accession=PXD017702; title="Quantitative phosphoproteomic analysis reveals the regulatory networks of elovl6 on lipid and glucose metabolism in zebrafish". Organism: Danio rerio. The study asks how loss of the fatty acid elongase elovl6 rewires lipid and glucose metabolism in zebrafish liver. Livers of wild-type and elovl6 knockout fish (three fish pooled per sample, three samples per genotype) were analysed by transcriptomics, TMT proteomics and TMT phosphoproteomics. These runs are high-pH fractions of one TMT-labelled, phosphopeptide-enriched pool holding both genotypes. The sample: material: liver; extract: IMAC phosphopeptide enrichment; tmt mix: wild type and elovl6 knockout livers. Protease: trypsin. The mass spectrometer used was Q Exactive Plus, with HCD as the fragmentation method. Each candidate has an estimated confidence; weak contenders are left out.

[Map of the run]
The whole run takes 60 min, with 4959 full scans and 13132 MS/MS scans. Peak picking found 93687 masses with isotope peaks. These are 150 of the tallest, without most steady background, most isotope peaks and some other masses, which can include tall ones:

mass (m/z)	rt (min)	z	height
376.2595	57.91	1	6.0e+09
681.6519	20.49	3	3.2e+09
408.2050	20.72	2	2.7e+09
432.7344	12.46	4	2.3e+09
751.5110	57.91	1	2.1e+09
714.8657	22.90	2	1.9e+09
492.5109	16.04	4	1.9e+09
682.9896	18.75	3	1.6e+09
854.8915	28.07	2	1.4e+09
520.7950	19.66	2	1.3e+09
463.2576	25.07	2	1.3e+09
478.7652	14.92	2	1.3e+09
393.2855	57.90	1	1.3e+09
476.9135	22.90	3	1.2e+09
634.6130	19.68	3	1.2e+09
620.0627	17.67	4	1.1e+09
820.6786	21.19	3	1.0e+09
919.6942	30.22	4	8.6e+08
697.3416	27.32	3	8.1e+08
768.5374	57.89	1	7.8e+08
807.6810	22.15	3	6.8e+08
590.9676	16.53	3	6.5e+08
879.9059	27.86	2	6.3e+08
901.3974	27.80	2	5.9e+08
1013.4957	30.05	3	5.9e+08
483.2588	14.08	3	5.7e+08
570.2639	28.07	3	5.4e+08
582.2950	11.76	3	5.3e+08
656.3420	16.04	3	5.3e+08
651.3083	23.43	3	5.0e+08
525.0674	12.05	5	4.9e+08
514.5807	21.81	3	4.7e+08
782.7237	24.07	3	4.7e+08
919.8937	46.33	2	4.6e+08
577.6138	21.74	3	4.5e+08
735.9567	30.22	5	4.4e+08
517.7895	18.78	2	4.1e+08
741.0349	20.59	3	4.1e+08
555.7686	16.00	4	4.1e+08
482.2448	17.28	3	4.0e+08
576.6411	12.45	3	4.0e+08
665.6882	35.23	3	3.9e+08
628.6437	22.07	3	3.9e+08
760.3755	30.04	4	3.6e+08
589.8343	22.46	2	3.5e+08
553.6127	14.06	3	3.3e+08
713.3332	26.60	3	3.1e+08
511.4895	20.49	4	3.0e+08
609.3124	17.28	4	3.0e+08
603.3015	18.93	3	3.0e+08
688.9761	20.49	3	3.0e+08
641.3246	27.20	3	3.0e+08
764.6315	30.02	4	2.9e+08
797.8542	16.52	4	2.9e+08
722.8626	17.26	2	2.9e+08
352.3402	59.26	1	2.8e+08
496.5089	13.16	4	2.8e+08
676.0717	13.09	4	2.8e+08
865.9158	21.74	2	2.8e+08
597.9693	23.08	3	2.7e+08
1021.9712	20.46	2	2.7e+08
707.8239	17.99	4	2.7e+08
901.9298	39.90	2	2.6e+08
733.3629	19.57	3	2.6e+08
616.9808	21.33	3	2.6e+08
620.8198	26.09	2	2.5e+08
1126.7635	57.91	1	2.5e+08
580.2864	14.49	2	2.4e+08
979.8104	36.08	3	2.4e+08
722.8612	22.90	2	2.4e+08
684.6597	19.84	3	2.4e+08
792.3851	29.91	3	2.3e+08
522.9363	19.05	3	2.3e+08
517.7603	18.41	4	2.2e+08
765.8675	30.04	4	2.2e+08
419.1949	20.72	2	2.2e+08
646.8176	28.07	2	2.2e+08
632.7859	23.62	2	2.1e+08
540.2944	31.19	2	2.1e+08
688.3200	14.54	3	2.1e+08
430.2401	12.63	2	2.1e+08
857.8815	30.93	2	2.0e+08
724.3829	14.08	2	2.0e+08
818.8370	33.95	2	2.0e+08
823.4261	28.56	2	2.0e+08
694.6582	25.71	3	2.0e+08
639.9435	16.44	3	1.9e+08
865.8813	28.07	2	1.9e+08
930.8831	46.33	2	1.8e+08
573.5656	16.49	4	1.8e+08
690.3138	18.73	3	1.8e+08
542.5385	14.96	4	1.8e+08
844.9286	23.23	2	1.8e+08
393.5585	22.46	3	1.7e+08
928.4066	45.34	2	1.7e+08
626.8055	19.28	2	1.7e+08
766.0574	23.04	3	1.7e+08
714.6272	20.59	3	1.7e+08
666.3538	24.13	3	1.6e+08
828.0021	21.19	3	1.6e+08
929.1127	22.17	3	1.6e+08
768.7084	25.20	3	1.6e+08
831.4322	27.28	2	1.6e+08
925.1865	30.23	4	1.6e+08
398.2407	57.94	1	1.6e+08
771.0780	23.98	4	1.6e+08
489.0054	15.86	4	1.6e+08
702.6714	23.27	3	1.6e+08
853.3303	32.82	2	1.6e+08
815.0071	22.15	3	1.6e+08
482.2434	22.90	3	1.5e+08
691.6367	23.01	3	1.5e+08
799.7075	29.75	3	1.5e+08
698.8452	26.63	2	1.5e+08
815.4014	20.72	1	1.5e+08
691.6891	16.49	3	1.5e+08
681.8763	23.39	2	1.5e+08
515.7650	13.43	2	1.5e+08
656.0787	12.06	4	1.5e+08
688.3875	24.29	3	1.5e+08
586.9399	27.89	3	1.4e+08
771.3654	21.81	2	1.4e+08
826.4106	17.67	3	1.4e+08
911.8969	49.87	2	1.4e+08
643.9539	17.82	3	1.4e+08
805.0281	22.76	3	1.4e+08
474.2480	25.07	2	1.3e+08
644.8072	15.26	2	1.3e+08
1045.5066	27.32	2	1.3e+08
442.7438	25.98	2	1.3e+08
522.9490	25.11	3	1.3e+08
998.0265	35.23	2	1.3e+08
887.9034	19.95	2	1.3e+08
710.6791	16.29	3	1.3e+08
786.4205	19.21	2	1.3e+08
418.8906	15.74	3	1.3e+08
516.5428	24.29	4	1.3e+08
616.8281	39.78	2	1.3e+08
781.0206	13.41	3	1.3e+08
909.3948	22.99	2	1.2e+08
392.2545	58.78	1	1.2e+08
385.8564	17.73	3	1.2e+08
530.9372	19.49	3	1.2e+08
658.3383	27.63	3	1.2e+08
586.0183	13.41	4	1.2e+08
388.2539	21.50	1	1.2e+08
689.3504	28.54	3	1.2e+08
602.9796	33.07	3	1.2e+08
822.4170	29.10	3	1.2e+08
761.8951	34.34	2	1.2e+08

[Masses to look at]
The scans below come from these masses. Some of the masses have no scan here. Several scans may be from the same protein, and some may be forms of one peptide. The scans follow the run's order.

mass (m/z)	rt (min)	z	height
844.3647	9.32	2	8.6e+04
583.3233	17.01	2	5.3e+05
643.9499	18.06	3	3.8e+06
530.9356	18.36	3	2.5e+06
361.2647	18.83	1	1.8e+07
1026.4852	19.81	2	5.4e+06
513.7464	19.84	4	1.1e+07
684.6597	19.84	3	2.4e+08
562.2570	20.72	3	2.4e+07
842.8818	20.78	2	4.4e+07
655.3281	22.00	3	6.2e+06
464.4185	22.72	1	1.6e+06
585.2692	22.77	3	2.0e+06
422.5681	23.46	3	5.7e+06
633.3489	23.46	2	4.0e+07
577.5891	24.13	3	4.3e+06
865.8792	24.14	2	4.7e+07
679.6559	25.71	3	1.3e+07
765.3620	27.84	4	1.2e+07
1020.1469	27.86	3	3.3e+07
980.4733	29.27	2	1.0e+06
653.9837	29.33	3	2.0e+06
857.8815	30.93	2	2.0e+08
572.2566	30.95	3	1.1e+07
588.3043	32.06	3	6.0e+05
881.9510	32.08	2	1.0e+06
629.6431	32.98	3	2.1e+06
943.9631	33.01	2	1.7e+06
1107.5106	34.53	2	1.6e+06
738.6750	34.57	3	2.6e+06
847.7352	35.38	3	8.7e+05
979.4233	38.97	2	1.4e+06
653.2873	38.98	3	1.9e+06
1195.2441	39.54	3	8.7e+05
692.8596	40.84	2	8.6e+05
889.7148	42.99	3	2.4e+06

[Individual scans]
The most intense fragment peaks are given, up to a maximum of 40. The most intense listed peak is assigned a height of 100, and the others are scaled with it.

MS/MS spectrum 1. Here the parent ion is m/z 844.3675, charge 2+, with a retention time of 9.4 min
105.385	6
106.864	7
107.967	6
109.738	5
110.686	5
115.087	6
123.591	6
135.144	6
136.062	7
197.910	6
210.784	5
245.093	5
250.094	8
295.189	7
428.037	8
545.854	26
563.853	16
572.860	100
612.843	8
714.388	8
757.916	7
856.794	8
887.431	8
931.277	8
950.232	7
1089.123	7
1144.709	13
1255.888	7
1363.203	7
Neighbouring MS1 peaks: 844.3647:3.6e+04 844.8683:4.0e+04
Top hit: unidentified

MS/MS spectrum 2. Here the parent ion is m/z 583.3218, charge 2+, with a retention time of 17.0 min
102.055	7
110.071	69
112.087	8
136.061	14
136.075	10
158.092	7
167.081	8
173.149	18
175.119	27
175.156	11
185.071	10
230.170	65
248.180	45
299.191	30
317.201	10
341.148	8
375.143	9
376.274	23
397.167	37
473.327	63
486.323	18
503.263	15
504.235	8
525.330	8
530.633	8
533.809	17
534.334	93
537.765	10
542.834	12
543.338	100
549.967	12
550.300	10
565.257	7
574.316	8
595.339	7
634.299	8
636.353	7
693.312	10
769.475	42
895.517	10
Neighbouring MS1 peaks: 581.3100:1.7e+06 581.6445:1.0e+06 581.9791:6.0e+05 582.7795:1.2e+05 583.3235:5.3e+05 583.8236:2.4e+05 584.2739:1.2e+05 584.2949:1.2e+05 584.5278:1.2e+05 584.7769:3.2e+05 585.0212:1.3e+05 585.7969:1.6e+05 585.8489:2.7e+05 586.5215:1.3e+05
Top hit: [TMT6plex]-S[Phospho]PAAGPK[TMT6plex]
Estimated confidence: 0.98
Marked peaks: 230.170 = intact tag, 376.274 = y1, 397.167 = b1, 473.327 = y2, 534.334 = p-H3PO4 2+, 565.257 = b3, 574.316 = p-H2O 2+, 595.339 = b5-H3PO4, 693.312 = b5, 769.475 = y6

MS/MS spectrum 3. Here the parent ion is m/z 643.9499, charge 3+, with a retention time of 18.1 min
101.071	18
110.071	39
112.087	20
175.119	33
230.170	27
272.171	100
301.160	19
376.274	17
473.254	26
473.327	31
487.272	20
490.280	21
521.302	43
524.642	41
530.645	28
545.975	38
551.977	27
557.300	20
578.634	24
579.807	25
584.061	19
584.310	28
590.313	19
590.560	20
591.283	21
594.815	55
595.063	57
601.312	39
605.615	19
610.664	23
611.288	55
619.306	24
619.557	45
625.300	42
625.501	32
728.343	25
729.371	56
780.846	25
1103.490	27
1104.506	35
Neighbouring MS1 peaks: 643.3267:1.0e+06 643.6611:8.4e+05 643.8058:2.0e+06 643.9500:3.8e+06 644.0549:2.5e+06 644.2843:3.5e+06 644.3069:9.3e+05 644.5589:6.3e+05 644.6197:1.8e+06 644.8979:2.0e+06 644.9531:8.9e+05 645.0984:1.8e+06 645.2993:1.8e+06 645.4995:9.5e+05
Top hit: [TMT6plex]-DQQQPYDHSYS[Phospho]PR
Estimated confidence: 0.90
Alternative assignments: [TMT6plex]-DQQQPYDHS[Phospho]YSPR, 0.05
The peaks do not settle the modification site.
Marked peaks (best match): 101.071 = immonium Q, 110.071 = immonium H, 112.087 = immonium R-NH3, 175.119 = y1, 230.170 = intact tag, 272.171 = y2, 473.254 = b2, 591.283 = y5-H3PO4, 601.312 = b3, 611.288 = p-H3PO4 3+, 728.343 = y6-H3PO4, 729.371 = b4, 780.846 = b11-H3PO4 2+, 1103.490 = y9-H3PO4, 1104.506 = b7

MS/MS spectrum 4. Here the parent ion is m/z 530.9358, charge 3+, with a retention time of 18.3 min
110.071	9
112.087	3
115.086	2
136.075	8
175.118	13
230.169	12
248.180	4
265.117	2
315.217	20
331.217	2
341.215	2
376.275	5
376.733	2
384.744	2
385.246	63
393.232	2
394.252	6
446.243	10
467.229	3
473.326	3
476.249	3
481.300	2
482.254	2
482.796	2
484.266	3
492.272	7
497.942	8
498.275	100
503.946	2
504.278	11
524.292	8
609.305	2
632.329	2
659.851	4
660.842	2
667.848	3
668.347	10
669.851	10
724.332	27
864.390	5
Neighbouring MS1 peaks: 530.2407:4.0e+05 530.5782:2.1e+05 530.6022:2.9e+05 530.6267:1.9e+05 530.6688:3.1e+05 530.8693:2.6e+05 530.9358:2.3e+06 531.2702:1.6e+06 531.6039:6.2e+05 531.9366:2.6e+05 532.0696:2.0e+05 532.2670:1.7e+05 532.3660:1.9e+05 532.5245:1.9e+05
Top hit: [TMT6plex]-TDYDAS[Phospho]PK[TMT6plex]R
Estimated confidence: 0.99
Marked peaks: 112.087 = immonium R-NH3, 136.075 = immonium Y, 175.118 = y1, 230.169 = intact tag, 315.217 = y3 2+, 331.217 = b1, 385.246 = y5-H3PO4 2+, 446.243 = b2, 498.275 = p-H3PO4 3+, 524.292 = y7-H3PO4 2+, 609.305 = b3, 659.851 = b8-H3PO4 2+, 724.332 = b4, 864.390 = b6-H3PO4

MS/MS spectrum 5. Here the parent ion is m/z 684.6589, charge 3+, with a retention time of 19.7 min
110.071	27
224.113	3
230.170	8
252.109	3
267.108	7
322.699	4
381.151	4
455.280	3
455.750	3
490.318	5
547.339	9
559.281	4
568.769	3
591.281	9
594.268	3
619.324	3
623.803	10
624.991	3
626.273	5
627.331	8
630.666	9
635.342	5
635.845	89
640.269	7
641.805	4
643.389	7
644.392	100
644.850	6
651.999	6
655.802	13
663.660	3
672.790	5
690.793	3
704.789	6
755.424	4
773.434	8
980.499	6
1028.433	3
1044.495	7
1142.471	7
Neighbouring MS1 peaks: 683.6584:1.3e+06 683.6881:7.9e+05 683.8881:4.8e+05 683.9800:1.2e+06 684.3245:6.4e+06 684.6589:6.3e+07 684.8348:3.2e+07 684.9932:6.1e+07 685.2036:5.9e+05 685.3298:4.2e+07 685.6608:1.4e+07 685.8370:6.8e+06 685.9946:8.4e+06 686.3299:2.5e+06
Top hit: [TMT6plex]-VGS[Phospho]M[Oxidation]DNVNHEPGGGK[TMT6plex]
Estimated confidence: 0.99
Marked peaks: 110.071 = immonium H, 224.113 = int. NH-CO, 230.170 = intact tag, 252.109 = int. NH, 267.108 = int. HE, 322.699 = y5 2+, 381.151 = int. NHE, 455.280 = b3-H3PO4, 455.750 = y7 2+, 490.318 = y3, 547.339 = y4, 591.281 = b9-H3PO4 2+, 619.324 = y10 2+, 640.269 = b9 2+, 644.392 = y5, 651.999 = p-H3PO4 3+, 655.802 = b10-H3PO4 2+, 704.789 = b10 2+, 755.424 = y6-H2O, 773.434 = y6, 1028.433 = b7, 1044.495 = b8-H3PO4, 1142.471 = b8

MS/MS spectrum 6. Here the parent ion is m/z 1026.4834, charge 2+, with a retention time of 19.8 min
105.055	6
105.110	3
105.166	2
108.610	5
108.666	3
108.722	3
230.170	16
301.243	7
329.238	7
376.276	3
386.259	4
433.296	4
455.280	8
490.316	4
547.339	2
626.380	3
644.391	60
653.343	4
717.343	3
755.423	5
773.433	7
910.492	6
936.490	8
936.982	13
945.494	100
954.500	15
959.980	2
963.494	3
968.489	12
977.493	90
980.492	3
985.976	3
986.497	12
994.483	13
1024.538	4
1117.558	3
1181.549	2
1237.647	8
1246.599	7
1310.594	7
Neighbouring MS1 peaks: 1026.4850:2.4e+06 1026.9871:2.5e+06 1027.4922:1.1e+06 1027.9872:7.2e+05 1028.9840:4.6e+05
The same neutral mass as scan 5, in a different charge state and at about the same time. Shared peaks include that scan's y3, y4, y5 and y6.
Top hit: [TMT6plex]-VGS[Phospho]M[Oxidation]DNVNHEPGGGK[TMT6plex]
Estimated confidence: 0.99
Marked peaks: 230.170 = intact tag, 301.243 = a1, 329.238 = b1, 376.276 = y1, 386.259 = b2, 433.296 = y2, 455.280 = b3-H3PO4, 490.316 = y3, 547.339 = y4, 644.391 = y5, 717.343 = b5-H3PO4, 755.423 = y6-H2O, 773.433 = y6, 910.492 = y7, 977.493 = p-H3PO4 2+, 994.483 = p-CH4SO 2+, 1024.538 = y8, 1181.549 = b9-H3PO4, 1237.647 = y10, 1310.594 = b10-H3PO4

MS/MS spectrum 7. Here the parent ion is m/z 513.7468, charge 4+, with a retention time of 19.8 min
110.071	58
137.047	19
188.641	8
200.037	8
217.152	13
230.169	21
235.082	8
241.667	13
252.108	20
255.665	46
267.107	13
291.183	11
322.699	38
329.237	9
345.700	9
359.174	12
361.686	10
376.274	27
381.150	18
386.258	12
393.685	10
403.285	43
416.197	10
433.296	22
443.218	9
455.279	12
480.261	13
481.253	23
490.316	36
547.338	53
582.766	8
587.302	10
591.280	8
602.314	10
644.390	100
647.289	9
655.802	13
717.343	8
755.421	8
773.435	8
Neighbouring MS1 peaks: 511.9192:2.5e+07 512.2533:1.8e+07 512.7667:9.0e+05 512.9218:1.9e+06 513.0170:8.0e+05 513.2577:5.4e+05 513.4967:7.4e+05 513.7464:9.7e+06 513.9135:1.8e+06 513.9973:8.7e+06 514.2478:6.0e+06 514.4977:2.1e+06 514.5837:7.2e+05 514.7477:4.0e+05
The same neutral mass as scan 5, at another charge and at about the same time. Recurring here: scan 5's y3, y4, y5, y5 2+ and y6.
Top hit: [TMT6plex]-VGS[Phospho]M[Oxidation]DNVNHEPGGGK[TMT6plex]
Estimated confidence: 0.99
Marked peaks: 110.071 = immonium H, 188.641 = y1 2+, 217.152 = y2 2+, 230.169 = intact tag, 252.108 = int. NH, 267.107 = int. HE, 322.699 = y5 2+, 329.237 = b1, 376.274 = y1, 381.150 = int. NHE, 386.258 = b2, 433.296 = y2, 455.279 = b3-H3PO4, 490.316 = y3, 547.338 = y4, 591.280 = b9-H3PO4 2+, 602.314 = b4-H3PO4, 644.390 = y5, 655.802 = b10-H3PO4 2+, 717.343 = b5-H3PO4, 755.421 = y6-H2O, 773.435 = y6

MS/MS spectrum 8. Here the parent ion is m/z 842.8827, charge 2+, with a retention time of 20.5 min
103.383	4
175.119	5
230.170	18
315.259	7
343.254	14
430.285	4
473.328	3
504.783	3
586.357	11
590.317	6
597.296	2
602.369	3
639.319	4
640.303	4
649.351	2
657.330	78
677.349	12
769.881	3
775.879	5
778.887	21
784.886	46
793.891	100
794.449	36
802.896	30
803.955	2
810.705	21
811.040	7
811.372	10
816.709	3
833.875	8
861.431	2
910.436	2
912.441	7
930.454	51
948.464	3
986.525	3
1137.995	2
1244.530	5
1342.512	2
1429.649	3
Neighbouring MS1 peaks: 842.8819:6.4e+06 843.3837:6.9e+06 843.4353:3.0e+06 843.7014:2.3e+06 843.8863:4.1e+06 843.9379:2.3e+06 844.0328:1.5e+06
Top hit: [TMT6plex]-ISC[Carbamidomethyl]SPSS[Phospho]PPSSGGR
Estimated confidence: 0.95
Marked peaks: 175.119 = y1, 230.170 = intact tag, 315.259 = a1, 343.254 = b1, 430.285 = b2, 590.317 = b3, 639.319 = y7-H2O, 640.303 = y7-NH3, 649.351 = a4, 657.330 = y7, 677.349 = b4, 793.891 = p-H3PO4 2+, 833.875 = p-H2O 2+, 861.431 = b6, 910.436 = y10-H3PO4, 930.454 = b7-H3PO4, 1244.530 = y13-H3PO4, 1342.512 = y13

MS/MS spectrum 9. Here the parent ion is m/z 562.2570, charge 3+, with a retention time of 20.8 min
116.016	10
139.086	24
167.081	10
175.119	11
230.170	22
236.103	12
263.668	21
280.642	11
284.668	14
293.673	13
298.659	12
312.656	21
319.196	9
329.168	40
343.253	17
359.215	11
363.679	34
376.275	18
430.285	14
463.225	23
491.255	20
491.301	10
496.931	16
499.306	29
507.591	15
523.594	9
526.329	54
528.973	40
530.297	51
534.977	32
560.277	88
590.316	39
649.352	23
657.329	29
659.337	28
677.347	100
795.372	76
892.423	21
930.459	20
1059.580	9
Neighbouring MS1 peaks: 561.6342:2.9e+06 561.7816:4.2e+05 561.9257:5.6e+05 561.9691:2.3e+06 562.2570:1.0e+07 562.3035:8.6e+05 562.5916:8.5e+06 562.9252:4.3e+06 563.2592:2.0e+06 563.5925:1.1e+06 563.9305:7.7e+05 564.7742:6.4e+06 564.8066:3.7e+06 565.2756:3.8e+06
The same neutral mass as scan 8, at another charge and at about the same time. The peaks in common include that scan's b1, b2, b3, b4, y1 and y7.
Top hit: [TMT6plex]-ISC[Carbamidomethyl]SPSS[Phospho]PPSSGGR
Estimated confidence: 0.95
Alternative assignments: [TMT6plex]-ISC[Carbamidomethyl]SPS[Phospho]SPPSSGGR, 0.05
The peaks do not settle the modification site.
Marked peaks (best match): 175.119 = y1, 230.170 = intact tag, 280.642 = y6 2+, 329.168 = y7 2+, 343.253 = b1, 363.679 = y8-H3PO4 2+, 430.285 = b2, 463.225 = y5, 560.277 = y6, 590.316 = b3, 649.352 = a4, 657.329 = y7, 659.337 = b4-H2O, 677.347 = b4, 930.459 = b7-H3PO4

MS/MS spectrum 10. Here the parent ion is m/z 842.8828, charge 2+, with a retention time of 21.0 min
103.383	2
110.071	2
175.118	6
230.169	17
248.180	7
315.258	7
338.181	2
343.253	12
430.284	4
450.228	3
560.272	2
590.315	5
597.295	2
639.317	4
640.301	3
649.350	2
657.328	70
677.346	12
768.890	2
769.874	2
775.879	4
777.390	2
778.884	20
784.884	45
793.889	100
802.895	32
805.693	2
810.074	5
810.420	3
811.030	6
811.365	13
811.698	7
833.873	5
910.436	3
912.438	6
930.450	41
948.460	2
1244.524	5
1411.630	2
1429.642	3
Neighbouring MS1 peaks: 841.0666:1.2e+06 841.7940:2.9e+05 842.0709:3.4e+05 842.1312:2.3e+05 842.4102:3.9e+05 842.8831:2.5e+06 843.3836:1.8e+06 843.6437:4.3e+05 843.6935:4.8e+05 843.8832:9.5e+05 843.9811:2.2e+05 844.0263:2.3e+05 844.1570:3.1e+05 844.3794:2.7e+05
Same precursor as scan 8. Shared peaks include that scan's b1, b2, b3, b4, y1 and y7.
Top hit: [TMT6plex]-ISC[Carbamidomethyl]SPSS[Phospho]PPSSGGR
Estimated confidence: 0.90
Alternative assignments: [TMT6plex]-ISC[Carbamidomethyl]SPS[Phospho]SPPSSGGR, 0.05
The peaks do not settle the modification site.
Marked peaks (best match): 175.118 = y1, 230.169 = intact tag, 315.258 = a1, 343.253 = b1, 430.284 = b2, 560.272 = y6, 590.315 = b3, 639.317 = y7-H2O, 640.301 = y7-NH3, 649.350 = a4, 657.328 = y7, 677.346 = b4, 793.889 = p-H3PO4 2+, 833.873 = p-H2O 2+, 910.436 = y10-H3PO4, 930.450 = b7-H3PO4, 1244.524 = y13-H3PO4

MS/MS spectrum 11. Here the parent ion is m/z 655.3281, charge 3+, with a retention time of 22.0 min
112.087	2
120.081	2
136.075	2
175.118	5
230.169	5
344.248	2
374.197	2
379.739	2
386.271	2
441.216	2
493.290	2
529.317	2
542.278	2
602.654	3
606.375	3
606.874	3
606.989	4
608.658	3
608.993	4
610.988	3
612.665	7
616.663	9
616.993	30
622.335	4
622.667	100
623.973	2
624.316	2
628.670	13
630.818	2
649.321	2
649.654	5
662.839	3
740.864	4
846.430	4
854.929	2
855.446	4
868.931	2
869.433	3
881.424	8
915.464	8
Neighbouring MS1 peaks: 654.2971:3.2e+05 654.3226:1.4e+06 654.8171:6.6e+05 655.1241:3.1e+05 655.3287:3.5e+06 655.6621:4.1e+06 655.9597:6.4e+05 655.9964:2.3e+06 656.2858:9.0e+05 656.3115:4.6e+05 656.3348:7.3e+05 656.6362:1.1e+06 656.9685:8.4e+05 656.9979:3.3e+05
Top hit: [TMT6plex]-RSS[Phospho]SSIRPGQFGYGR
Estimated confidence: 0.45
Alternative assignments: [TMT6plex]-RS[Phospho]SSSIRPGQFGYGR, 0.35; [TMT6plex]-RSSSS[Phospho]IRPGQFGYGR, 0.05; [TMT6plex]-RSSS[Phospho]SIRPGQFGYGR, 0.05
The peaks do not settle the modification site.
Marked peaks (best match): 112.087 = immonium R-NH3, 120.081 = immonium F, 136.075 = immonium Y, 175.118 = y1, 230.169 = intact tag, 386.271 = b1, 441.216 = y8 2+, 493.290 = b7-H3PO4 2+, 542.278 = b7 2+, 622.667 = p-H3PO4 3+, 649.321 = p-H2O 3+, 649.654 = p-NH3 3+, 662.839 = y12 2+, 740.864 = y14-H3PO4 2+, 881.424 = y8

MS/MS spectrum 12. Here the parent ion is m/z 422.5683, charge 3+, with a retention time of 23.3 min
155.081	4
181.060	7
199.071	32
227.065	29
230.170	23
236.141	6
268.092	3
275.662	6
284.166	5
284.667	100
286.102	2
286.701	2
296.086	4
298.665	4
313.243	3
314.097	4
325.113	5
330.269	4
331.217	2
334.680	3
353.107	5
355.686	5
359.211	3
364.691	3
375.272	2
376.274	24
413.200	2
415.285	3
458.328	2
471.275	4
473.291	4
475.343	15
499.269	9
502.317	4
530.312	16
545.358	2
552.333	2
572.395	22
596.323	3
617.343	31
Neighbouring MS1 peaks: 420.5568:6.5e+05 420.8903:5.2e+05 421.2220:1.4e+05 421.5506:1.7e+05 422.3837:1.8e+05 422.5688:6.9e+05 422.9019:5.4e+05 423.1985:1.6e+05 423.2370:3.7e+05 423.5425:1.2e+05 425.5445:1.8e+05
Top hit: [TMT6plex]-EAS[Phospho]PPVK[TMT6plex]
Estimated confidence: 0.99
Marked peaks: 230.170 = intact tag, 286.701 = y3 2+, 331.217 = a1, 359.211 = b1, 376.274 = y1, 475.343 = y2, 499.269 = b3-H3PO4, 572.395 = y3, 596.323 = b4-H3PO4

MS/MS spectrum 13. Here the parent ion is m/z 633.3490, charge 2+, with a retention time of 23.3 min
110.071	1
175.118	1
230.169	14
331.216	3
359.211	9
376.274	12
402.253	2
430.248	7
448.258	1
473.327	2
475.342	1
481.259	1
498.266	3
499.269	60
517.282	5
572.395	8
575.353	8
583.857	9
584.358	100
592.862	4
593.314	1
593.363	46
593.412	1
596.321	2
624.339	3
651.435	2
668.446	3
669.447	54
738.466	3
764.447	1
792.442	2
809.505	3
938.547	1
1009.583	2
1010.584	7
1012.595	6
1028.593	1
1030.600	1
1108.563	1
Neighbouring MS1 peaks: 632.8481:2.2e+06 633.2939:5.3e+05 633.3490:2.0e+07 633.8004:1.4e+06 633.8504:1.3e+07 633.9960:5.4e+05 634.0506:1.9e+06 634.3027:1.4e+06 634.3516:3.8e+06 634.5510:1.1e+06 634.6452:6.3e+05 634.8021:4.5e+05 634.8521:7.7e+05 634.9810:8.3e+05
The same neutral mass as scan 12, in a different charge state and at about the same time. Recurring here: that scan's b1, y1, y2 and y3.
Top hit: [TMT6plex]-EAS[Phospho]PPVK[TMT6plex]
Estimated confidence: 0.99
Marked peaks: 230.169 = intact tag, 331.216 = a1, 359.211 = b1, 376.274 = y1, 402.253 = a2, 430.248 = b2, 475.342 = y2, 499.269 = b3-H3PO4, 572.395 = y3, 584.358 = p-H3PO4 2+, 596.321 = b4-H3PO4, 624.339 = p-H2O 2+, 651.435 = y4-H2O, 669.447 = y4, 738.466 = y5-H3PO4, 792.442 = b6-H3PO4, 809.505 = y6-H3PO4

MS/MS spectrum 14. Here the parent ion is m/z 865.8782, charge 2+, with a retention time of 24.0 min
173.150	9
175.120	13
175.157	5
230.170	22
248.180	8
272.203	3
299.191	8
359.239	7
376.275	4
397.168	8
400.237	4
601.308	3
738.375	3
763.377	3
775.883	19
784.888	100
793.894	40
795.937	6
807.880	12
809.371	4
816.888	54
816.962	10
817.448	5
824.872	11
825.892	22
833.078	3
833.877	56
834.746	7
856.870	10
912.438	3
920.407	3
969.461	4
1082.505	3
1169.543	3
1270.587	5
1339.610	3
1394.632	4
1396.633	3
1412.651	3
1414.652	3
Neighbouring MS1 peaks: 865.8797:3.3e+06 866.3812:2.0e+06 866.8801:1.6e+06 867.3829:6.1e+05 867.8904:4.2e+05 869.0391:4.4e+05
Top hit: [TMT6plex]-S[Phospho]TSSM[Oxidation]SSYSELAR
Estimated confidence: 0.98
Marked peaks: 175.120 = y1, 230.170 = intact tag, 359.239 = y3, 397.168 = b1, 400.237 = b2-H3PO4, 738.375 = y6, 816.888 = p-H3PO4 2+, 833.877 = p-CH4SO 2+, 856.870 = p-H2O 2+, 912.438 = y8, 1082.505 = y10-CH4SO, 1169.543 = y11-CH4SO, 1270.587 = y12-CH4SO

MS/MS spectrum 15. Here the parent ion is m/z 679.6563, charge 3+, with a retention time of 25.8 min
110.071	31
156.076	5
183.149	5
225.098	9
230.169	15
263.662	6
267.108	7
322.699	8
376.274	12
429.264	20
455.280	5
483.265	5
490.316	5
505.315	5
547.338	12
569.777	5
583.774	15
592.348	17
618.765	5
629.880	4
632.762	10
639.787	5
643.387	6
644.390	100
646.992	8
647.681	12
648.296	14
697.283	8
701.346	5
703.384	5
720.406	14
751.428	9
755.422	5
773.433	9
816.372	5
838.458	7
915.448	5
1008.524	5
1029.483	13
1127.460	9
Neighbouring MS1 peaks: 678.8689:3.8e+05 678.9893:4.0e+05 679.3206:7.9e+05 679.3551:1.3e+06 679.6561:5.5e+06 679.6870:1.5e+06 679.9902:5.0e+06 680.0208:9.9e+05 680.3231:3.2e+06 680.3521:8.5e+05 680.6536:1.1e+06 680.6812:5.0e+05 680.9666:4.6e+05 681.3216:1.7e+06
Against scan 6, this peptide measures about 15.01 Da lighter. Recurring here: scan 6's y1, y3, y4, y5 and y6.
Top hit: [TMT6plex]-VGS[Phospho]MDN[Deamidated]VNHEPGGGK[TMT6plex]
Estimated confidence: 0.90
Marked peaks: 110.071 = immonium H, 230.169 = intact tag, 267.108 = int. HE, 322.699 = y5 2+, 376.274 = y1, 455.280 = b3-H3PO4, 490.316 = y3, 547.338 = y4, 583.774 = b9-H3PO4 2+, 632.762 = b9 2+, 644.390 = y5, 646.992 = p-H3PO4 3+, 648.296 = b10-H3PO4 2+, 697.283 = b10 2+, 701.346 = b5-H3PO4, 755.422 = y6-H2O, 773.433 = y6, 816.372 = b6-H3PO4, 915.448 = b7-H3PO4, 1029.483 = b8-H3PO4, 1127.460 = b8

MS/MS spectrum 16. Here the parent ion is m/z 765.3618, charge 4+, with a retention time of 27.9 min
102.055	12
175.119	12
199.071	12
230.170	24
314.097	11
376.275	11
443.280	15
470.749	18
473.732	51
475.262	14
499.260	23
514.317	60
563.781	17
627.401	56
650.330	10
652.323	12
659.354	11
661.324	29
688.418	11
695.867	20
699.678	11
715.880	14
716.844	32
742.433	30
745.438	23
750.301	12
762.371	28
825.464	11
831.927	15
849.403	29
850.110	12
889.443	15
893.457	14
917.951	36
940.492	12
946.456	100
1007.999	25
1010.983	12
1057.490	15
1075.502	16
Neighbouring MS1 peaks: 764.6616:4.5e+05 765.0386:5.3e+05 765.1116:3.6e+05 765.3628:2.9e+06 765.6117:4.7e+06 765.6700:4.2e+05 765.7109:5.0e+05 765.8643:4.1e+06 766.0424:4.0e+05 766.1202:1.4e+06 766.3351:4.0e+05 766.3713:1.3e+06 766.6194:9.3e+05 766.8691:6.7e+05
Top hit: [TMT6plex]-VNALDT[Phospho]DGEGDK[TMT6plex]ETEPSTGEQATR
Estimated confidence: 0.99
Marked peaks: 102.055 = immonium E, 175.119 = y1, 230.170 = intact tag, 443.280 = b2, 473.732 = y9 2+, 475.262 = y4, 514.317 = b3, 627.401 = b4, 659.354 = int. EGDK[TMT6plex], 661.324 = y6, 742.433 = b5, 762.371 = y7, 825.464 = b6-H3PO4, 831.927 = y13 2+, 849.403 = y8, 889.443 = y14 2+, 917.951 = y15 2+, 940.492 = b7-H3PO4, 946.456 = y9, 1007.999 = b15-H3PO4 2+, 1010.983 = y17 2+, 1057.490 = y10-H2O, 1075.502 = y10

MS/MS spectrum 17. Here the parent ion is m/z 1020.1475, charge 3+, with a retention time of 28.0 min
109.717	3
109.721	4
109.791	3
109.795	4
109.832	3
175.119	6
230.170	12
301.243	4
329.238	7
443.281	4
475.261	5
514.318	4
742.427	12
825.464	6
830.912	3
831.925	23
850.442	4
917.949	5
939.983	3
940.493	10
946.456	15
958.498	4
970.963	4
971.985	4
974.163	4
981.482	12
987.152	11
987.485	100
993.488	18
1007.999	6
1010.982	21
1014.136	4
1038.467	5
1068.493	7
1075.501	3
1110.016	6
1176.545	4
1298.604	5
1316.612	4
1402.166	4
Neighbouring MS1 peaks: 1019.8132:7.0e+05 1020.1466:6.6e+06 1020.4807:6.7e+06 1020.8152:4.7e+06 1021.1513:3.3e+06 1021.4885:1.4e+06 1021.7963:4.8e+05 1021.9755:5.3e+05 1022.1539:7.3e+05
Same neutral mass as scan 16, at another charge and at about the same time. Shared peaks include that scan's b5, y1, y4, y9, y10, y13 2+, y15 2+ and y17 2+.
Top hit: [TMT6plex]-VNALDT[Phospho]DGEGDK[TMT6plex]ETEPSTGEQATR
Estimated confidence: 0.99
Marked peaks: 175.119 = y1, 230.170 = intact tag, 301.243 = a1, 329.238 = b1, 443.281 = b2, 475.261 = y4, 514.318 = b3, 742.427 = b5, 825.464 = b6-H3PO4, 831.925 = y13 2+, 917.949 = y15 2+, 940.493 = b7-H3PO4, 946.456 = y9, 987.485 = p-H3PO4 3+, 1007.999 = b15-H3PO4 2+, 1010.982 = y17 2+, 1014.136 = p-H2O 3+, 1038.467 = b7, 1068.493 = y18 2+, 1075.501 = y10, 1110.016 = y19-H3PO4 2+, 1176.545 = y11, 1298.604 = b11-H3PO4, 1316.612 = y23-H3PO4 2+

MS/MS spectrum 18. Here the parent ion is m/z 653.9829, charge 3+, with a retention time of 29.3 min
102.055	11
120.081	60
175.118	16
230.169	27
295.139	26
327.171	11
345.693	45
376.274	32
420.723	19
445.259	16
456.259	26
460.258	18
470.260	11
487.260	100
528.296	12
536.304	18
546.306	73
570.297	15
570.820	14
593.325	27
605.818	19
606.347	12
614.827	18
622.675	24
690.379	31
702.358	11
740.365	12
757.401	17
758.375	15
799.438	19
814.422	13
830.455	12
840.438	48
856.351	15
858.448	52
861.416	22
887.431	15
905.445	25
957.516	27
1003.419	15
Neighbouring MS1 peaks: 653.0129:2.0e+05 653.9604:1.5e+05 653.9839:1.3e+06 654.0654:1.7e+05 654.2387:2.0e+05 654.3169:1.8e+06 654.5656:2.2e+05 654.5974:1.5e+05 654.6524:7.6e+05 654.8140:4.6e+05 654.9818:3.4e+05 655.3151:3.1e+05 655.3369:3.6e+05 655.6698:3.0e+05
Top hit: [TMT6plex]-SQTPGGTVFSTT[Phospho]PGGTR
Estimated confidence: 0.95
Marked peaks: 120.081 = immonium F, 175.118 = y1, 230.169 = intact tag, 445.259 = b2, 487.260 = y5, 528.296 = b3-H2O, 546.306 = b3, 570.297 = y6-H3PO4, 757.401 = b6, 758.375 = y8-H3PO4, 830.455 = a7, 840.438 = b7-H2O, 856.351 = y8, 858.448 = b7, 905.445 = y9-H3PO4, 957.516 = b8, 1003.419 = y9

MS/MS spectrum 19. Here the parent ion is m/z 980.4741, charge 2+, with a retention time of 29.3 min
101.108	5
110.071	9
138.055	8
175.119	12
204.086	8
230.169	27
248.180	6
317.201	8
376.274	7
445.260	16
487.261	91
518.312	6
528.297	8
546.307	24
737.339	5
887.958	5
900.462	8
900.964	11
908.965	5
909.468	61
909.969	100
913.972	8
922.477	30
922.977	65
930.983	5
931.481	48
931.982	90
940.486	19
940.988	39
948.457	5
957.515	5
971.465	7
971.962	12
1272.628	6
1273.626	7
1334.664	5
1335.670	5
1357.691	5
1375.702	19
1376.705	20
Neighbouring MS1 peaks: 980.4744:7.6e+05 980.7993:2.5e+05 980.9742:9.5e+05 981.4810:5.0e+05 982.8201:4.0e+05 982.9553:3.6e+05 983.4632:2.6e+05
Top hit: [TMT6plex]-SQTPGGTVFSTT[Phospho]PGGTR
Estimated confidence: 0.50
Alternative assignments: [TMT6plex]-SQTPGGTVFS[Phospho]TTPGGTR, 0.25; [TMT6plex]-SQTPGGTVFST[Phospho]TPGGTR, 0.10
The peaks do not settle the modification site.
Marked peaks (best match): 175.119 = y1, 230.169 = intact tag, 317.201 = b1, 445.260 = b2, 487.261 = y5, 518.312 = a3, 528.297 = b3-H2O, 546.307 = b3, 931.481 = p-H3PO4 2+, 931.982 = p-H3PO4 2+ 13C, 940.486 = b8-NH3, 957.515 = b8, 971.465 = p-H2O 2+, 971.962 = p-NH3 2+, 1375.702 = b12-H3PO4, 1376.705 = b12-H3PO4 13C

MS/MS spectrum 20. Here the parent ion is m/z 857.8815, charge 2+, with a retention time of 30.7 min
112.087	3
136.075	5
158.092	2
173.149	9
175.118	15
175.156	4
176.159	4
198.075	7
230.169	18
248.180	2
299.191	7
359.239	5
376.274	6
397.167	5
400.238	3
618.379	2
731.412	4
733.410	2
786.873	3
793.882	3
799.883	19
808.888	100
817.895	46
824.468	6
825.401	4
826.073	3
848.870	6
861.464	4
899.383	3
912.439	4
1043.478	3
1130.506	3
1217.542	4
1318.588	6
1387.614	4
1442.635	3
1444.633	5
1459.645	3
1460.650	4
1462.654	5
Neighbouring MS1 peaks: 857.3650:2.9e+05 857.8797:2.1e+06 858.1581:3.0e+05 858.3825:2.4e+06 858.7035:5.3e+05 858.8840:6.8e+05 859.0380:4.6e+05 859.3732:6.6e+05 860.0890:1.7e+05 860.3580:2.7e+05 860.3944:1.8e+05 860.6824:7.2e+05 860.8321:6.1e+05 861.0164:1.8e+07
Relative to scan 14, the neutral mass is about 15.99 Da lighter. Recurring here: scan 14's b1, y1, y3 and y8.
Top hit: [TMT6plex]-S[Phospho]TSSMSSYSELAR
Estimated confidence: 0.99
Marked peaks: 112.087 = immonium R-NH3, 136.075 = immonium Y, 158.092 = y1-NH3, 175.118 = y1, 230.169 = intact tag, 359.239 = y3, 397.167 = b1, 400.238 = b2-H3PO4, 808.888 = p-H3PO4 2+, 825.401 = y7, 848.870 = p-H2O 2+, 912.439 = y8, 1043.478 = y9, 1130.506 = y10, 1217.542 = y11, 1318.588 = y12

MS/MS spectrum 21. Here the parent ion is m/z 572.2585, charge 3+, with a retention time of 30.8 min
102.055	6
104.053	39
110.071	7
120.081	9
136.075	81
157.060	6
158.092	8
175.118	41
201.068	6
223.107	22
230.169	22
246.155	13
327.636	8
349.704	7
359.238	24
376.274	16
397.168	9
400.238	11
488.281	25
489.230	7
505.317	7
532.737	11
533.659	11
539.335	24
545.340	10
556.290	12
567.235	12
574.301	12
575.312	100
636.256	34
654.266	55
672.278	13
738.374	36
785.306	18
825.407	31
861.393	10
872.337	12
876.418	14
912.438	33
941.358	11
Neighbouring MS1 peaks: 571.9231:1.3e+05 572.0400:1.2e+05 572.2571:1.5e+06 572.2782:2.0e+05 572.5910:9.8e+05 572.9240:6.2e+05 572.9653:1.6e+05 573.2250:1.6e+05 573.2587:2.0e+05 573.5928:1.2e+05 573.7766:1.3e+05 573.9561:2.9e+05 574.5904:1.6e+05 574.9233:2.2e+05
The same neutral mass as scan 20, in a different charge state and at about the same time. Recurring here: scan 20's b1, y1, y3, y7 and y8.
Top hit: [TMT6plex]-S[Phospho]TSSMSSYSELAR
Estimated confidence: 0.90
Alternative assignments: [TMT6plex]-ST[Phospho]SSMSSYSELAR, 0.10
The peaks do not settle the modification site.
Marked peaks (best match): 102.055 = immonium E, 104.053 = immonium M, 136.075 = immonium Y, 158.092 = y1-NH3, 175.118 = y1, 230.169 = intact tag, 246.155 = y2, 359.238 = y3, 397.168 = b1, 400.238 = b2-H3PO4, 488.281 = y4, 567.235 = b3-H2O, 574.301 = b4-H3PO4, 575.312 = y5, 654.266 = b4-H2O, 672.278 = b4, 738.374 = y6, 785.306 = b5-H2O, 825.407 = y7, 872.337 = b6-H2O, 912.438 = y8

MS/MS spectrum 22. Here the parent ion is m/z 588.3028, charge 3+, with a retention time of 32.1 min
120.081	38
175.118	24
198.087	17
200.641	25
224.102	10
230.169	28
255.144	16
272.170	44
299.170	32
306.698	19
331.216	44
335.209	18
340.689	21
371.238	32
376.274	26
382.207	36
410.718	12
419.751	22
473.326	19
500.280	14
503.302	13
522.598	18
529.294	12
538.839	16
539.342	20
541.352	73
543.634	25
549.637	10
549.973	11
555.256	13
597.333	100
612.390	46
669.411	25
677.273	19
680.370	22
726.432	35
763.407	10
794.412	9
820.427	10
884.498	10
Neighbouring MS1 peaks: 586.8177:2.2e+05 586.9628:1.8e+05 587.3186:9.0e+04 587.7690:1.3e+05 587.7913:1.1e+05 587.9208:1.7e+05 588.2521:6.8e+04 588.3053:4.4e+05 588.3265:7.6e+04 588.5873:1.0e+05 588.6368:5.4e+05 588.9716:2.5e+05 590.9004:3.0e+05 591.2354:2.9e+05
Top hit: [TMT6plex]-TPLAGGTGTT[Phospho]PEVPR
Estimated confidence: 0.98
Marked peaks: 175.118 = y1, 230.169 = intact tag, 255.144 = y2-NH3, 272.170 = y2, 299.170 = y5 2+, 331.216 = b1, 340.689 = y6-H3PO4 2+, 371.238 = y3, 500.280 = y4, 541.352 = b3, 597.333 = y5, 612.390 = b4, 669.411 = b5, 680.370 = y6-H3PO4, 726.432 = b6, 884.498 = b8

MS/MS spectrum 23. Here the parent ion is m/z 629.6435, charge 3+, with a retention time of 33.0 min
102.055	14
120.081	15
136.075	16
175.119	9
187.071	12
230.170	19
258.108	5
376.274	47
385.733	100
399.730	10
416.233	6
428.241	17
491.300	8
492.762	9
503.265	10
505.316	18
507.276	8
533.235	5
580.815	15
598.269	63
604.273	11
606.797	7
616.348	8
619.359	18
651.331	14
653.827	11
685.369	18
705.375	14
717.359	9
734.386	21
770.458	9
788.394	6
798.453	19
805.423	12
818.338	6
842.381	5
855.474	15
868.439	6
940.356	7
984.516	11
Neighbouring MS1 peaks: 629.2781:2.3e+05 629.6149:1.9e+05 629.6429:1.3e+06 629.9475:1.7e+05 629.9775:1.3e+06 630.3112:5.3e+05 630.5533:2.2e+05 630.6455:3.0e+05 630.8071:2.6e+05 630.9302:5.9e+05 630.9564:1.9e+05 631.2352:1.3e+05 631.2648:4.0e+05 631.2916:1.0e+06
Top hit: [TMT6plex]-GESLS[Phospho]LGEADNEK[TMT6plex]
Estimated confidence: 0.99
Marked peaks: 102.055 = immonium E, 230.170 = intact tag, 258.108 = int. GEA, 376.274 = y1, 416.233 = b2, 503.265 = b3, 505.316 = y2, 616.348 = b4, 619.359 = y3, 685.369 = b5-H3PO4, 717.359 = y4-NH3, 734.386 = y4, 788.394 = y5-NH3, 798.453 = b6-H3PO4, 805.423 = y5, 855.474 = b7-H3PO4, 984.516 = b8-H3PO4

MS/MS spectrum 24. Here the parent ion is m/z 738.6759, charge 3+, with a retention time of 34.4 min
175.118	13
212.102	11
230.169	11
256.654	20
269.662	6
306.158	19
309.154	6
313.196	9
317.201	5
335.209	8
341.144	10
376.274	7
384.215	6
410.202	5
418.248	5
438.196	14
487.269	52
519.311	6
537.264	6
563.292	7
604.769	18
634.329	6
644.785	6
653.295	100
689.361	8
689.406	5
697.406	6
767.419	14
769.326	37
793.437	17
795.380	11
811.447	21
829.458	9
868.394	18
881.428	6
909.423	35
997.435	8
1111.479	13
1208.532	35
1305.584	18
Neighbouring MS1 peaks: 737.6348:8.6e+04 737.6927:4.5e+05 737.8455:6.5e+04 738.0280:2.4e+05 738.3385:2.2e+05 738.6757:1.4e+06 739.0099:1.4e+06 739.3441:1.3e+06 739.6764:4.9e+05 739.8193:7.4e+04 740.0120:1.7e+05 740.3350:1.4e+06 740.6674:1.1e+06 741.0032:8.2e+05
Top hit: [TMT6plex]-STS[Phospho]PLNPPNEVGYNEMR
Estimated confidence: 0.98
Marked peaks: 175.118 = y1, 212.102 = int. NP, 230.169 = intact tag, 306.158 = y2, 309.154 = int. NPP, 317.201 = b1, 341.144 = int. PNE, 418.248 = b2, 438.196 = int. PPNE, 487.269 = b3-H3PO4, 537.264 = int. PPNEV, 604.769 = y10 2+, 644.785 = y11-NH3 2+, 653.295 = y11 2+, 697.406 = b5-H3PO4, 769.326 = y6, 795.380 = b5, 811.447 = b6-H3PO4, 868.394 = y7, 881.428 = a6, 909.423 = b6, 997.435 = y8, 1111.479 = y9, 1208.532 = y10, 1305.584 = y11

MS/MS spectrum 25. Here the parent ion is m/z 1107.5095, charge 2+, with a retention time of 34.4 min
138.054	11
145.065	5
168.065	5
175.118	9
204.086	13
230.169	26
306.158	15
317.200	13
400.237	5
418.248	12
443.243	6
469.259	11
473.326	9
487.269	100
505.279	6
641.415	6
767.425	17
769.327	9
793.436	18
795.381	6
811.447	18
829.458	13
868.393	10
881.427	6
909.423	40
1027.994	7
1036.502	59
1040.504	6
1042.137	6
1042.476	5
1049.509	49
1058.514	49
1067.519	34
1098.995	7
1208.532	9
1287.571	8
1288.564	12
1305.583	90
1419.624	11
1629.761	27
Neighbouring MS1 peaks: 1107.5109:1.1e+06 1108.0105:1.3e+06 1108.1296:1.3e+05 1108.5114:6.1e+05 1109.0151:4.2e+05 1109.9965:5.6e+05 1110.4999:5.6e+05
The same neutral mass as scan 24, at another charge and at about the same time. Shared peaks include scan 24's b5, b6, y1, y2, y6, y7, y10 and y11.
Top hit: [TMT6plex]-STS[Phospho]PLNPPNEVGYNEMR
Estimated confidence: 0.99
Marked peaks: 175.118 = y1, 230.169 = intact tag, 306.158 = y2, 317.200 = b1, 400.237 = b2-H2O, 418.248 = b2, 487.269 = b3-H3PO4, 769.327 = y6, 795.381 = b5, 811.447 = b6-H3PO4, 868.393 = y7, 881.427 = a6, 909.423 = b6, 1058.514 = p-H3PO4 2+, 1098.995 = p-NH3 2+, 1208.532 = y10, 1287.571 = y11-H2O, 1288.564 = y11-NH3, 1305.583 = y11, 1419.624 = y12, 1629.761 = y14

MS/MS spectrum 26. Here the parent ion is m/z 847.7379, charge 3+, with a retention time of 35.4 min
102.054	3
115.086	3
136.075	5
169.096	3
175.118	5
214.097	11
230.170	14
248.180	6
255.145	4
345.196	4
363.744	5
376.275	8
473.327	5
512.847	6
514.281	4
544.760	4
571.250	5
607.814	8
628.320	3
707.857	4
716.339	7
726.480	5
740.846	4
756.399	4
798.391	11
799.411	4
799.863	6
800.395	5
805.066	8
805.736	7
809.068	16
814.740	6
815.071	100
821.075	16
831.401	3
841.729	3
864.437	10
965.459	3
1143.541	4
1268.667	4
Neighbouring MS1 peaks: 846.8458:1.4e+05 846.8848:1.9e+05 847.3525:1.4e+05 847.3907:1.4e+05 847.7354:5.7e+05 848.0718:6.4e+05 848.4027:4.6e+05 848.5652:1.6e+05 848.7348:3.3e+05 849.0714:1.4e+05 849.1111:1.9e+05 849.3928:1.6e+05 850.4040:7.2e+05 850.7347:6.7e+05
Top hit: [TMT6plex]-TNS[Phospho]SDSERSPELSLTPQMPR
Estimated confidence: 0.65
Alternative assignments: [TMT6plex]-T[Phospho]NSSDSERSPELSLTPQMPR, 0.15; [TMT6plex]-TNSS[Phospho]DSERSPELSLTPQMPR, 0.05
The peaks do not settle the modification site.
Marked peaks (best match): 102.054 = immonium E, 175.118 = y1, 230.170 = intact tag, 255.145 = y2-NH3, 514.281 = b3-H3PO4, 544.760 = b8-H3PO4 2+, 628.320 = y5, 716.339 = b5-H3PO4, 756.399 = y13 2+, 815.071 = p-H3PO4 3+, 841.729 = p-H2O 3+, 864.437 = y15 2+, 965.459 = y17 2+, 1268.667 = y11

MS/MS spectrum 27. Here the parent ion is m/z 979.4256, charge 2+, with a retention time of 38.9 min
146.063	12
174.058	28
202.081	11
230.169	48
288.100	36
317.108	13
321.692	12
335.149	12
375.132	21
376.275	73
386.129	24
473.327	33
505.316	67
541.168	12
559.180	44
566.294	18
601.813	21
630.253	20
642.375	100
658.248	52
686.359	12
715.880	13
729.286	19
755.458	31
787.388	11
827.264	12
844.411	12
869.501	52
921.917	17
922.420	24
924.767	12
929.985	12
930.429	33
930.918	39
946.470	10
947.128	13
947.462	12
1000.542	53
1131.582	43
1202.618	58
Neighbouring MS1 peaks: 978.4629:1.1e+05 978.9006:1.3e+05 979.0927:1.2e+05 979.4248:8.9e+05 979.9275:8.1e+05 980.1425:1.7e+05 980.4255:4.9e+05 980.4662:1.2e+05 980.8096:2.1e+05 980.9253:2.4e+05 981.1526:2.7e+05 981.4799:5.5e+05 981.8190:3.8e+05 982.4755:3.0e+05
Top hit: [Acetyl]-MNSDS[Phospho]VAMMNLHEK[TMT6plex]
Estimated confidence: 0.98
Marked peaks: 146.063 = a1, 174.058 = b1, 202.081 = int. NS, 230.169 = intact tag, 288.100 = b2, 317.108 = int. NSD, 375.132 = b3, 376.275 = y1, 505.316 = y2, 559.180 = b5-H3PO4, 566.294 = y7 2+, 601.813 = y8 2+, 642.375 = y3, 658.248 = b6-H3PO4, 729.286 = b7-H3PO4, 755.458 = y4, 827.264 = b7, 869.501 = y5, 930.429 = p-H3PO4 2+, 1000.542 = y6, 1131.582 = y7, 1202.618 = y8

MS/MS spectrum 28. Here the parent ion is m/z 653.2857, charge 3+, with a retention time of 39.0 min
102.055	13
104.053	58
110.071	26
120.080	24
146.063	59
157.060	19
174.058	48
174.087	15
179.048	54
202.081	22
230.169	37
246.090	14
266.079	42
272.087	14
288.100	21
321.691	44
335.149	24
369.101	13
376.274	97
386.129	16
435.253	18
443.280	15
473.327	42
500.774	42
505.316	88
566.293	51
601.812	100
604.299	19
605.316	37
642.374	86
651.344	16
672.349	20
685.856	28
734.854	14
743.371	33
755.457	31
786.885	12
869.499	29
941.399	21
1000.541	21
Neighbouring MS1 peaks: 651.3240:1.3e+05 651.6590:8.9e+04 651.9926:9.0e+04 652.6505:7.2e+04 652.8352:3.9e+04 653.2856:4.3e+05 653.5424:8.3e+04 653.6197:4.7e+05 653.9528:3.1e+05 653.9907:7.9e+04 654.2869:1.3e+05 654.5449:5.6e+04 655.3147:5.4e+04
The same neutral mass as scan 27, at another charge and at about the same time. The peaks in common include scan 27's y1, y2, y3, y4, y5, y6, y7 2+ and y8 2+.
Top hit: [Acetyl]-MNSDS[Phospho]VAMMNLHEK[TMT6plex]
Estimated confidence: 0.98
Marked peaks: 102.055 = immonium E, 104.053 = immonium M, 110.071 = immonium H, 146.063 = a1, 174.058 = b1, 174.087 = int. NS-CO, 202.081 = int. NS, 230.169 = intact tag, 246.090 = int. MN, 288.100 = b2, 321.691 = y3 2+, 376.274 = y1, 435.253 = y5 2+, 500.774 = y6 2+, 505.316 = y2, 566.293 = y7 2+, 601.812 = y8 2+, 642.374 = y3, 651.344 = y9 2+, 685.856 = y10-H3PO4 2+, 743.371 = y11-H3PO4 2+, 755.457 = y4, 786.885 = y12-H3PO4 2+, 869.499 = y5, 1000.541 = y6

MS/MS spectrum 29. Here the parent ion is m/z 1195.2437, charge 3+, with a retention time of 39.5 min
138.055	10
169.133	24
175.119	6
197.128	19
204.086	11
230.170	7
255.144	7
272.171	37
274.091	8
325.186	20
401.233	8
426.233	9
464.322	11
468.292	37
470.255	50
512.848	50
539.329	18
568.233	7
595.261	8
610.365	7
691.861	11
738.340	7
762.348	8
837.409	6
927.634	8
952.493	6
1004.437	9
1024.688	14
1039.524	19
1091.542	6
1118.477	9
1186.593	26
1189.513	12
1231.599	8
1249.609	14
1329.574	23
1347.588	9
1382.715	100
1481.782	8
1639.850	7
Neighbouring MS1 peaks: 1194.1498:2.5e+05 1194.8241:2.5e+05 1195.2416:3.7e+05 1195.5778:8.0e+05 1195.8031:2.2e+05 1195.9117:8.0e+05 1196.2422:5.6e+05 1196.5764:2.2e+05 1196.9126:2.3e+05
Top hit: no peptide assigned

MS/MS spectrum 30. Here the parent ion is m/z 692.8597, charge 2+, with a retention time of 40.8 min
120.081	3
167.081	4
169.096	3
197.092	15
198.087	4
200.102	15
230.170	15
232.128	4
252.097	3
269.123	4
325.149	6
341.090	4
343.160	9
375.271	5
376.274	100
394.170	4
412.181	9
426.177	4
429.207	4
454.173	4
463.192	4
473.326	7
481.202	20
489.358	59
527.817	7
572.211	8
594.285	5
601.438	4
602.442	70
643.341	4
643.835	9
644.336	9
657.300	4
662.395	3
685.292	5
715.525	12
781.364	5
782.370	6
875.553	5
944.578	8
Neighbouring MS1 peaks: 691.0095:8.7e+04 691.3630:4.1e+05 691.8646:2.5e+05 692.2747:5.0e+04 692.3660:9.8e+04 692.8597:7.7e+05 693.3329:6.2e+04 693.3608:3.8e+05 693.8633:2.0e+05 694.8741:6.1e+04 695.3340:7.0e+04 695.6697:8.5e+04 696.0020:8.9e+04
Top hit: [Acetyl]-TAQS[Phospho]C[Carbamidomethyl]ILIK[TMT6plex]
Estimated confidence: 0.98
Marked peaks: 197.092 = b2-H2O, 200.102 = int. AQ, 230.170 = intact tag, 325.149 = b3-H2O, 343.160 = b3, 376.274 = y1, 412.181 = b4-H3PO4, 489.358 = y2, 572.211 = b5-H3PO4, 602.442 = y3, 685.292 = b6-H3PO4, 715.525 = y4, 875.553 = y5, 944.578 = y6-H3PO4

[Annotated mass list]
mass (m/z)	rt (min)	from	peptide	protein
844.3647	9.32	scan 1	not assigned	-
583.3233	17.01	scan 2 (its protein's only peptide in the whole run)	[TMT6plex]-S[Phospho]PAAGPK[TMT6plex]	card11 (rests on one peptide)
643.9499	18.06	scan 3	[TMT6plex]-DQQQPYDHSYS[Phospho]PR (site uncertain)	thrap3b
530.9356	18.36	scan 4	[TMT6plex]-TDYDAS[Phospho]PK[TMT6plex]R	thrap3b
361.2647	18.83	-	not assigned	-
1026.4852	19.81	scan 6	[TMT6plex]-VGS[Phospho]M[Oxidation]DNVNHEPGGGK[TMT6plex]	Uncharacterized protein isoform X1 (A0AC58ISR3)
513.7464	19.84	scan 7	[TMT6plex]-VGS[Phospho]M[Oxidation]DNVNHEPGGGK[TMT6plex]	Uncharacterized protein isoform X1 (A0AC58ISR3)
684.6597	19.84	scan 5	[TMT6plex]-VGS[Phospho]M[Oxidation]DNVNHEPGGGK[TMT6plex]	Uncharacterized protein isoform X1 (A0AC58ISR3)
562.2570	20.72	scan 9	[TMT6plex]-ISC[Carbamidomethyl]SPSS[Phospho]PPSSGGR (site uncertain)	thrap3b
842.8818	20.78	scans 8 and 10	[TMT6plex]-ISC[Carbamidomethyl]SPSS[Phospho]PPSSGGR	thrap3b
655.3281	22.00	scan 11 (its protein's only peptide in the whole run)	[TMT6plex]-RSS[Phospho]SSIRPGQFGYGR (site uncertain)	adamtsl4 (rests on one peptide)
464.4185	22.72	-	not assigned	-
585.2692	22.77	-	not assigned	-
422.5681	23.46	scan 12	[TMT6plex]-EAS[Phospho]PPVK[TMT6plex]	thrap3b
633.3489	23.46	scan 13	[TMT6plex]-EAS[Phospho]PPVK[TMT6plex]	thrap3b
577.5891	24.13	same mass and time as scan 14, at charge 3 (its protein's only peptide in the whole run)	[TMT6plex]-S[Phospho]TSSM[Oxidation]SSYSELAR	bckdk (rests on one peptide)
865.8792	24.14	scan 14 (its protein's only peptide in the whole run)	[TMT6plex]-S[Phospho]TSSM[Oxidation]SSYSELAR	bckdk (rests on one peptide)
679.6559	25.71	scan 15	[TMT6plex]-VGS[Phospho]MDN[Deamidated]VNHEPGGGK[TMT6plex]	Uncharacterized protein isoform X1 (A0AC58ISR3)
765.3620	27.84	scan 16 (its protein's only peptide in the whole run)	[TMT6plex]-VNALDT[Phospho]DGEGDK[TMT6plex]ETEPSTGEQATR	ilf3 (rests on one peptide)
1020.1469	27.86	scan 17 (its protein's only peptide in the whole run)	[TMT6plex]-VNALDT[Phospho]DGEGDK[TMT6plex]ETEPSTGEQATR	ilf3 (rests on one peptide)
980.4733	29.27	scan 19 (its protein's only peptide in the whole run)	[TMT6plex]-SQTPGGTVFSTT[Phospho]PGGTR (site uncertain)	eif4ebp3 (rests on one peptide)
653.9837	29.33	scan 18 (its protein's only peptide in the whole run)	[TMT6plex]-SQTPGGTVFSTT[Phospho]PGGTR	eif4ebp3 (rests on one peptide)
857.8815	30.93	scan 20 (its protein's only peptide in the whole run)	[TMT6plex]-S[Phospho]TSSMSSYSELAR	bckdk (rests on one peptide)
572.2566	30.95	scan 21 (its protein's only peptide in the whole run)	[TMT6plex]-S[Phospho]TSSMSSYSELAR (site uncertain)	bckdk (rests on one peptide)
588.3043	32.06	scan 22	[TMT6plex]-TPLAGGTGTT[Phospho]PEVPR	Uncharacterized protein isoform X1 (A0AC58ISR3)
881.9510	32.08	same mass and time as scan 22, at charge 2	[TMT6plex]-TPLAGGTGTT[Phospho]PEVPR	Uncharacterized protein isoform X1 (A0AC58ISR3)
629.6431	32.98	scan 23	[TMT6plex]-GESLS[Phospho]LGEADNEK[TMT6plex]	thrap3b
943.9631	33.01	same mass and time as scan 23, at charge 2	[TMT6plex]-GESLS[Phospho]LGEADNEK[TMT6plex]	thrap3b
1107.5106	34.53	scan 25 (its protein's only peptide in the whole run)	[TMT6plex]-STS[Phospho]PLNPPNEVGYNEMR	lmo7a (rests on one peptide)
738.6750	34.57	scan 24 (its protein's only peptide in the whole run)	[TMT6plex]-STS[Phospho]PLNPPNEVGYNEMR	lmo7a (rests on one peptide)
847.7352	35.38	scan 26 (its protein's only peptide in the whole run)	[TMT6plex]-TNS[Phospho]SDSERSPELSLTPQMPR (site uncertain)	pacs1a (rests on one peptide)
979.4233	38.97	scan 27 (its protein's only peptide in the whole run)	[Acetyl]-MNSDS[Phospho]VAMMNLHEK[TMT6plex]	steap4 (rests on one peptide)
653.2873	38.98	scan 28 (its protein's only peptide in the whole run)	[Acetyl]-MNSDS[Phospho]VAMMNLHEK[TMT6plex]	steap4 (rests on one peptide)
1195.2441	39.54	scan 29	not assigned	-
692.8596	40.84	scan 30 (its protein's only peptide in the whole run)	[Acetyl]-TAQS[Phospho]C[Carbamidomethyl]ILIK[TMT6plex]	dpys (rests on one peptide)
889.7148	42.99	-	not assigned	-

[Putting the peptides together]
- Scans 3, 4, 8, 9, 10, 12, 13 and 23: 5 peptides of Thyroid hormone receptor-associated protein 3b isoform X1 (thrap3b, A0AB32TCL0). These scans cover residues 132-144, 235-243, 327-339, 459-472 and 480-486 of its 898 residues.
- Scans 5, 6, 7, 15 and 22: 2 peptides of Uncharacterized protein isoform X1 (LOC100001114, A0AC58ISR3). These scans cover residues 963-977 and 1155-1169 of its 1237 residues.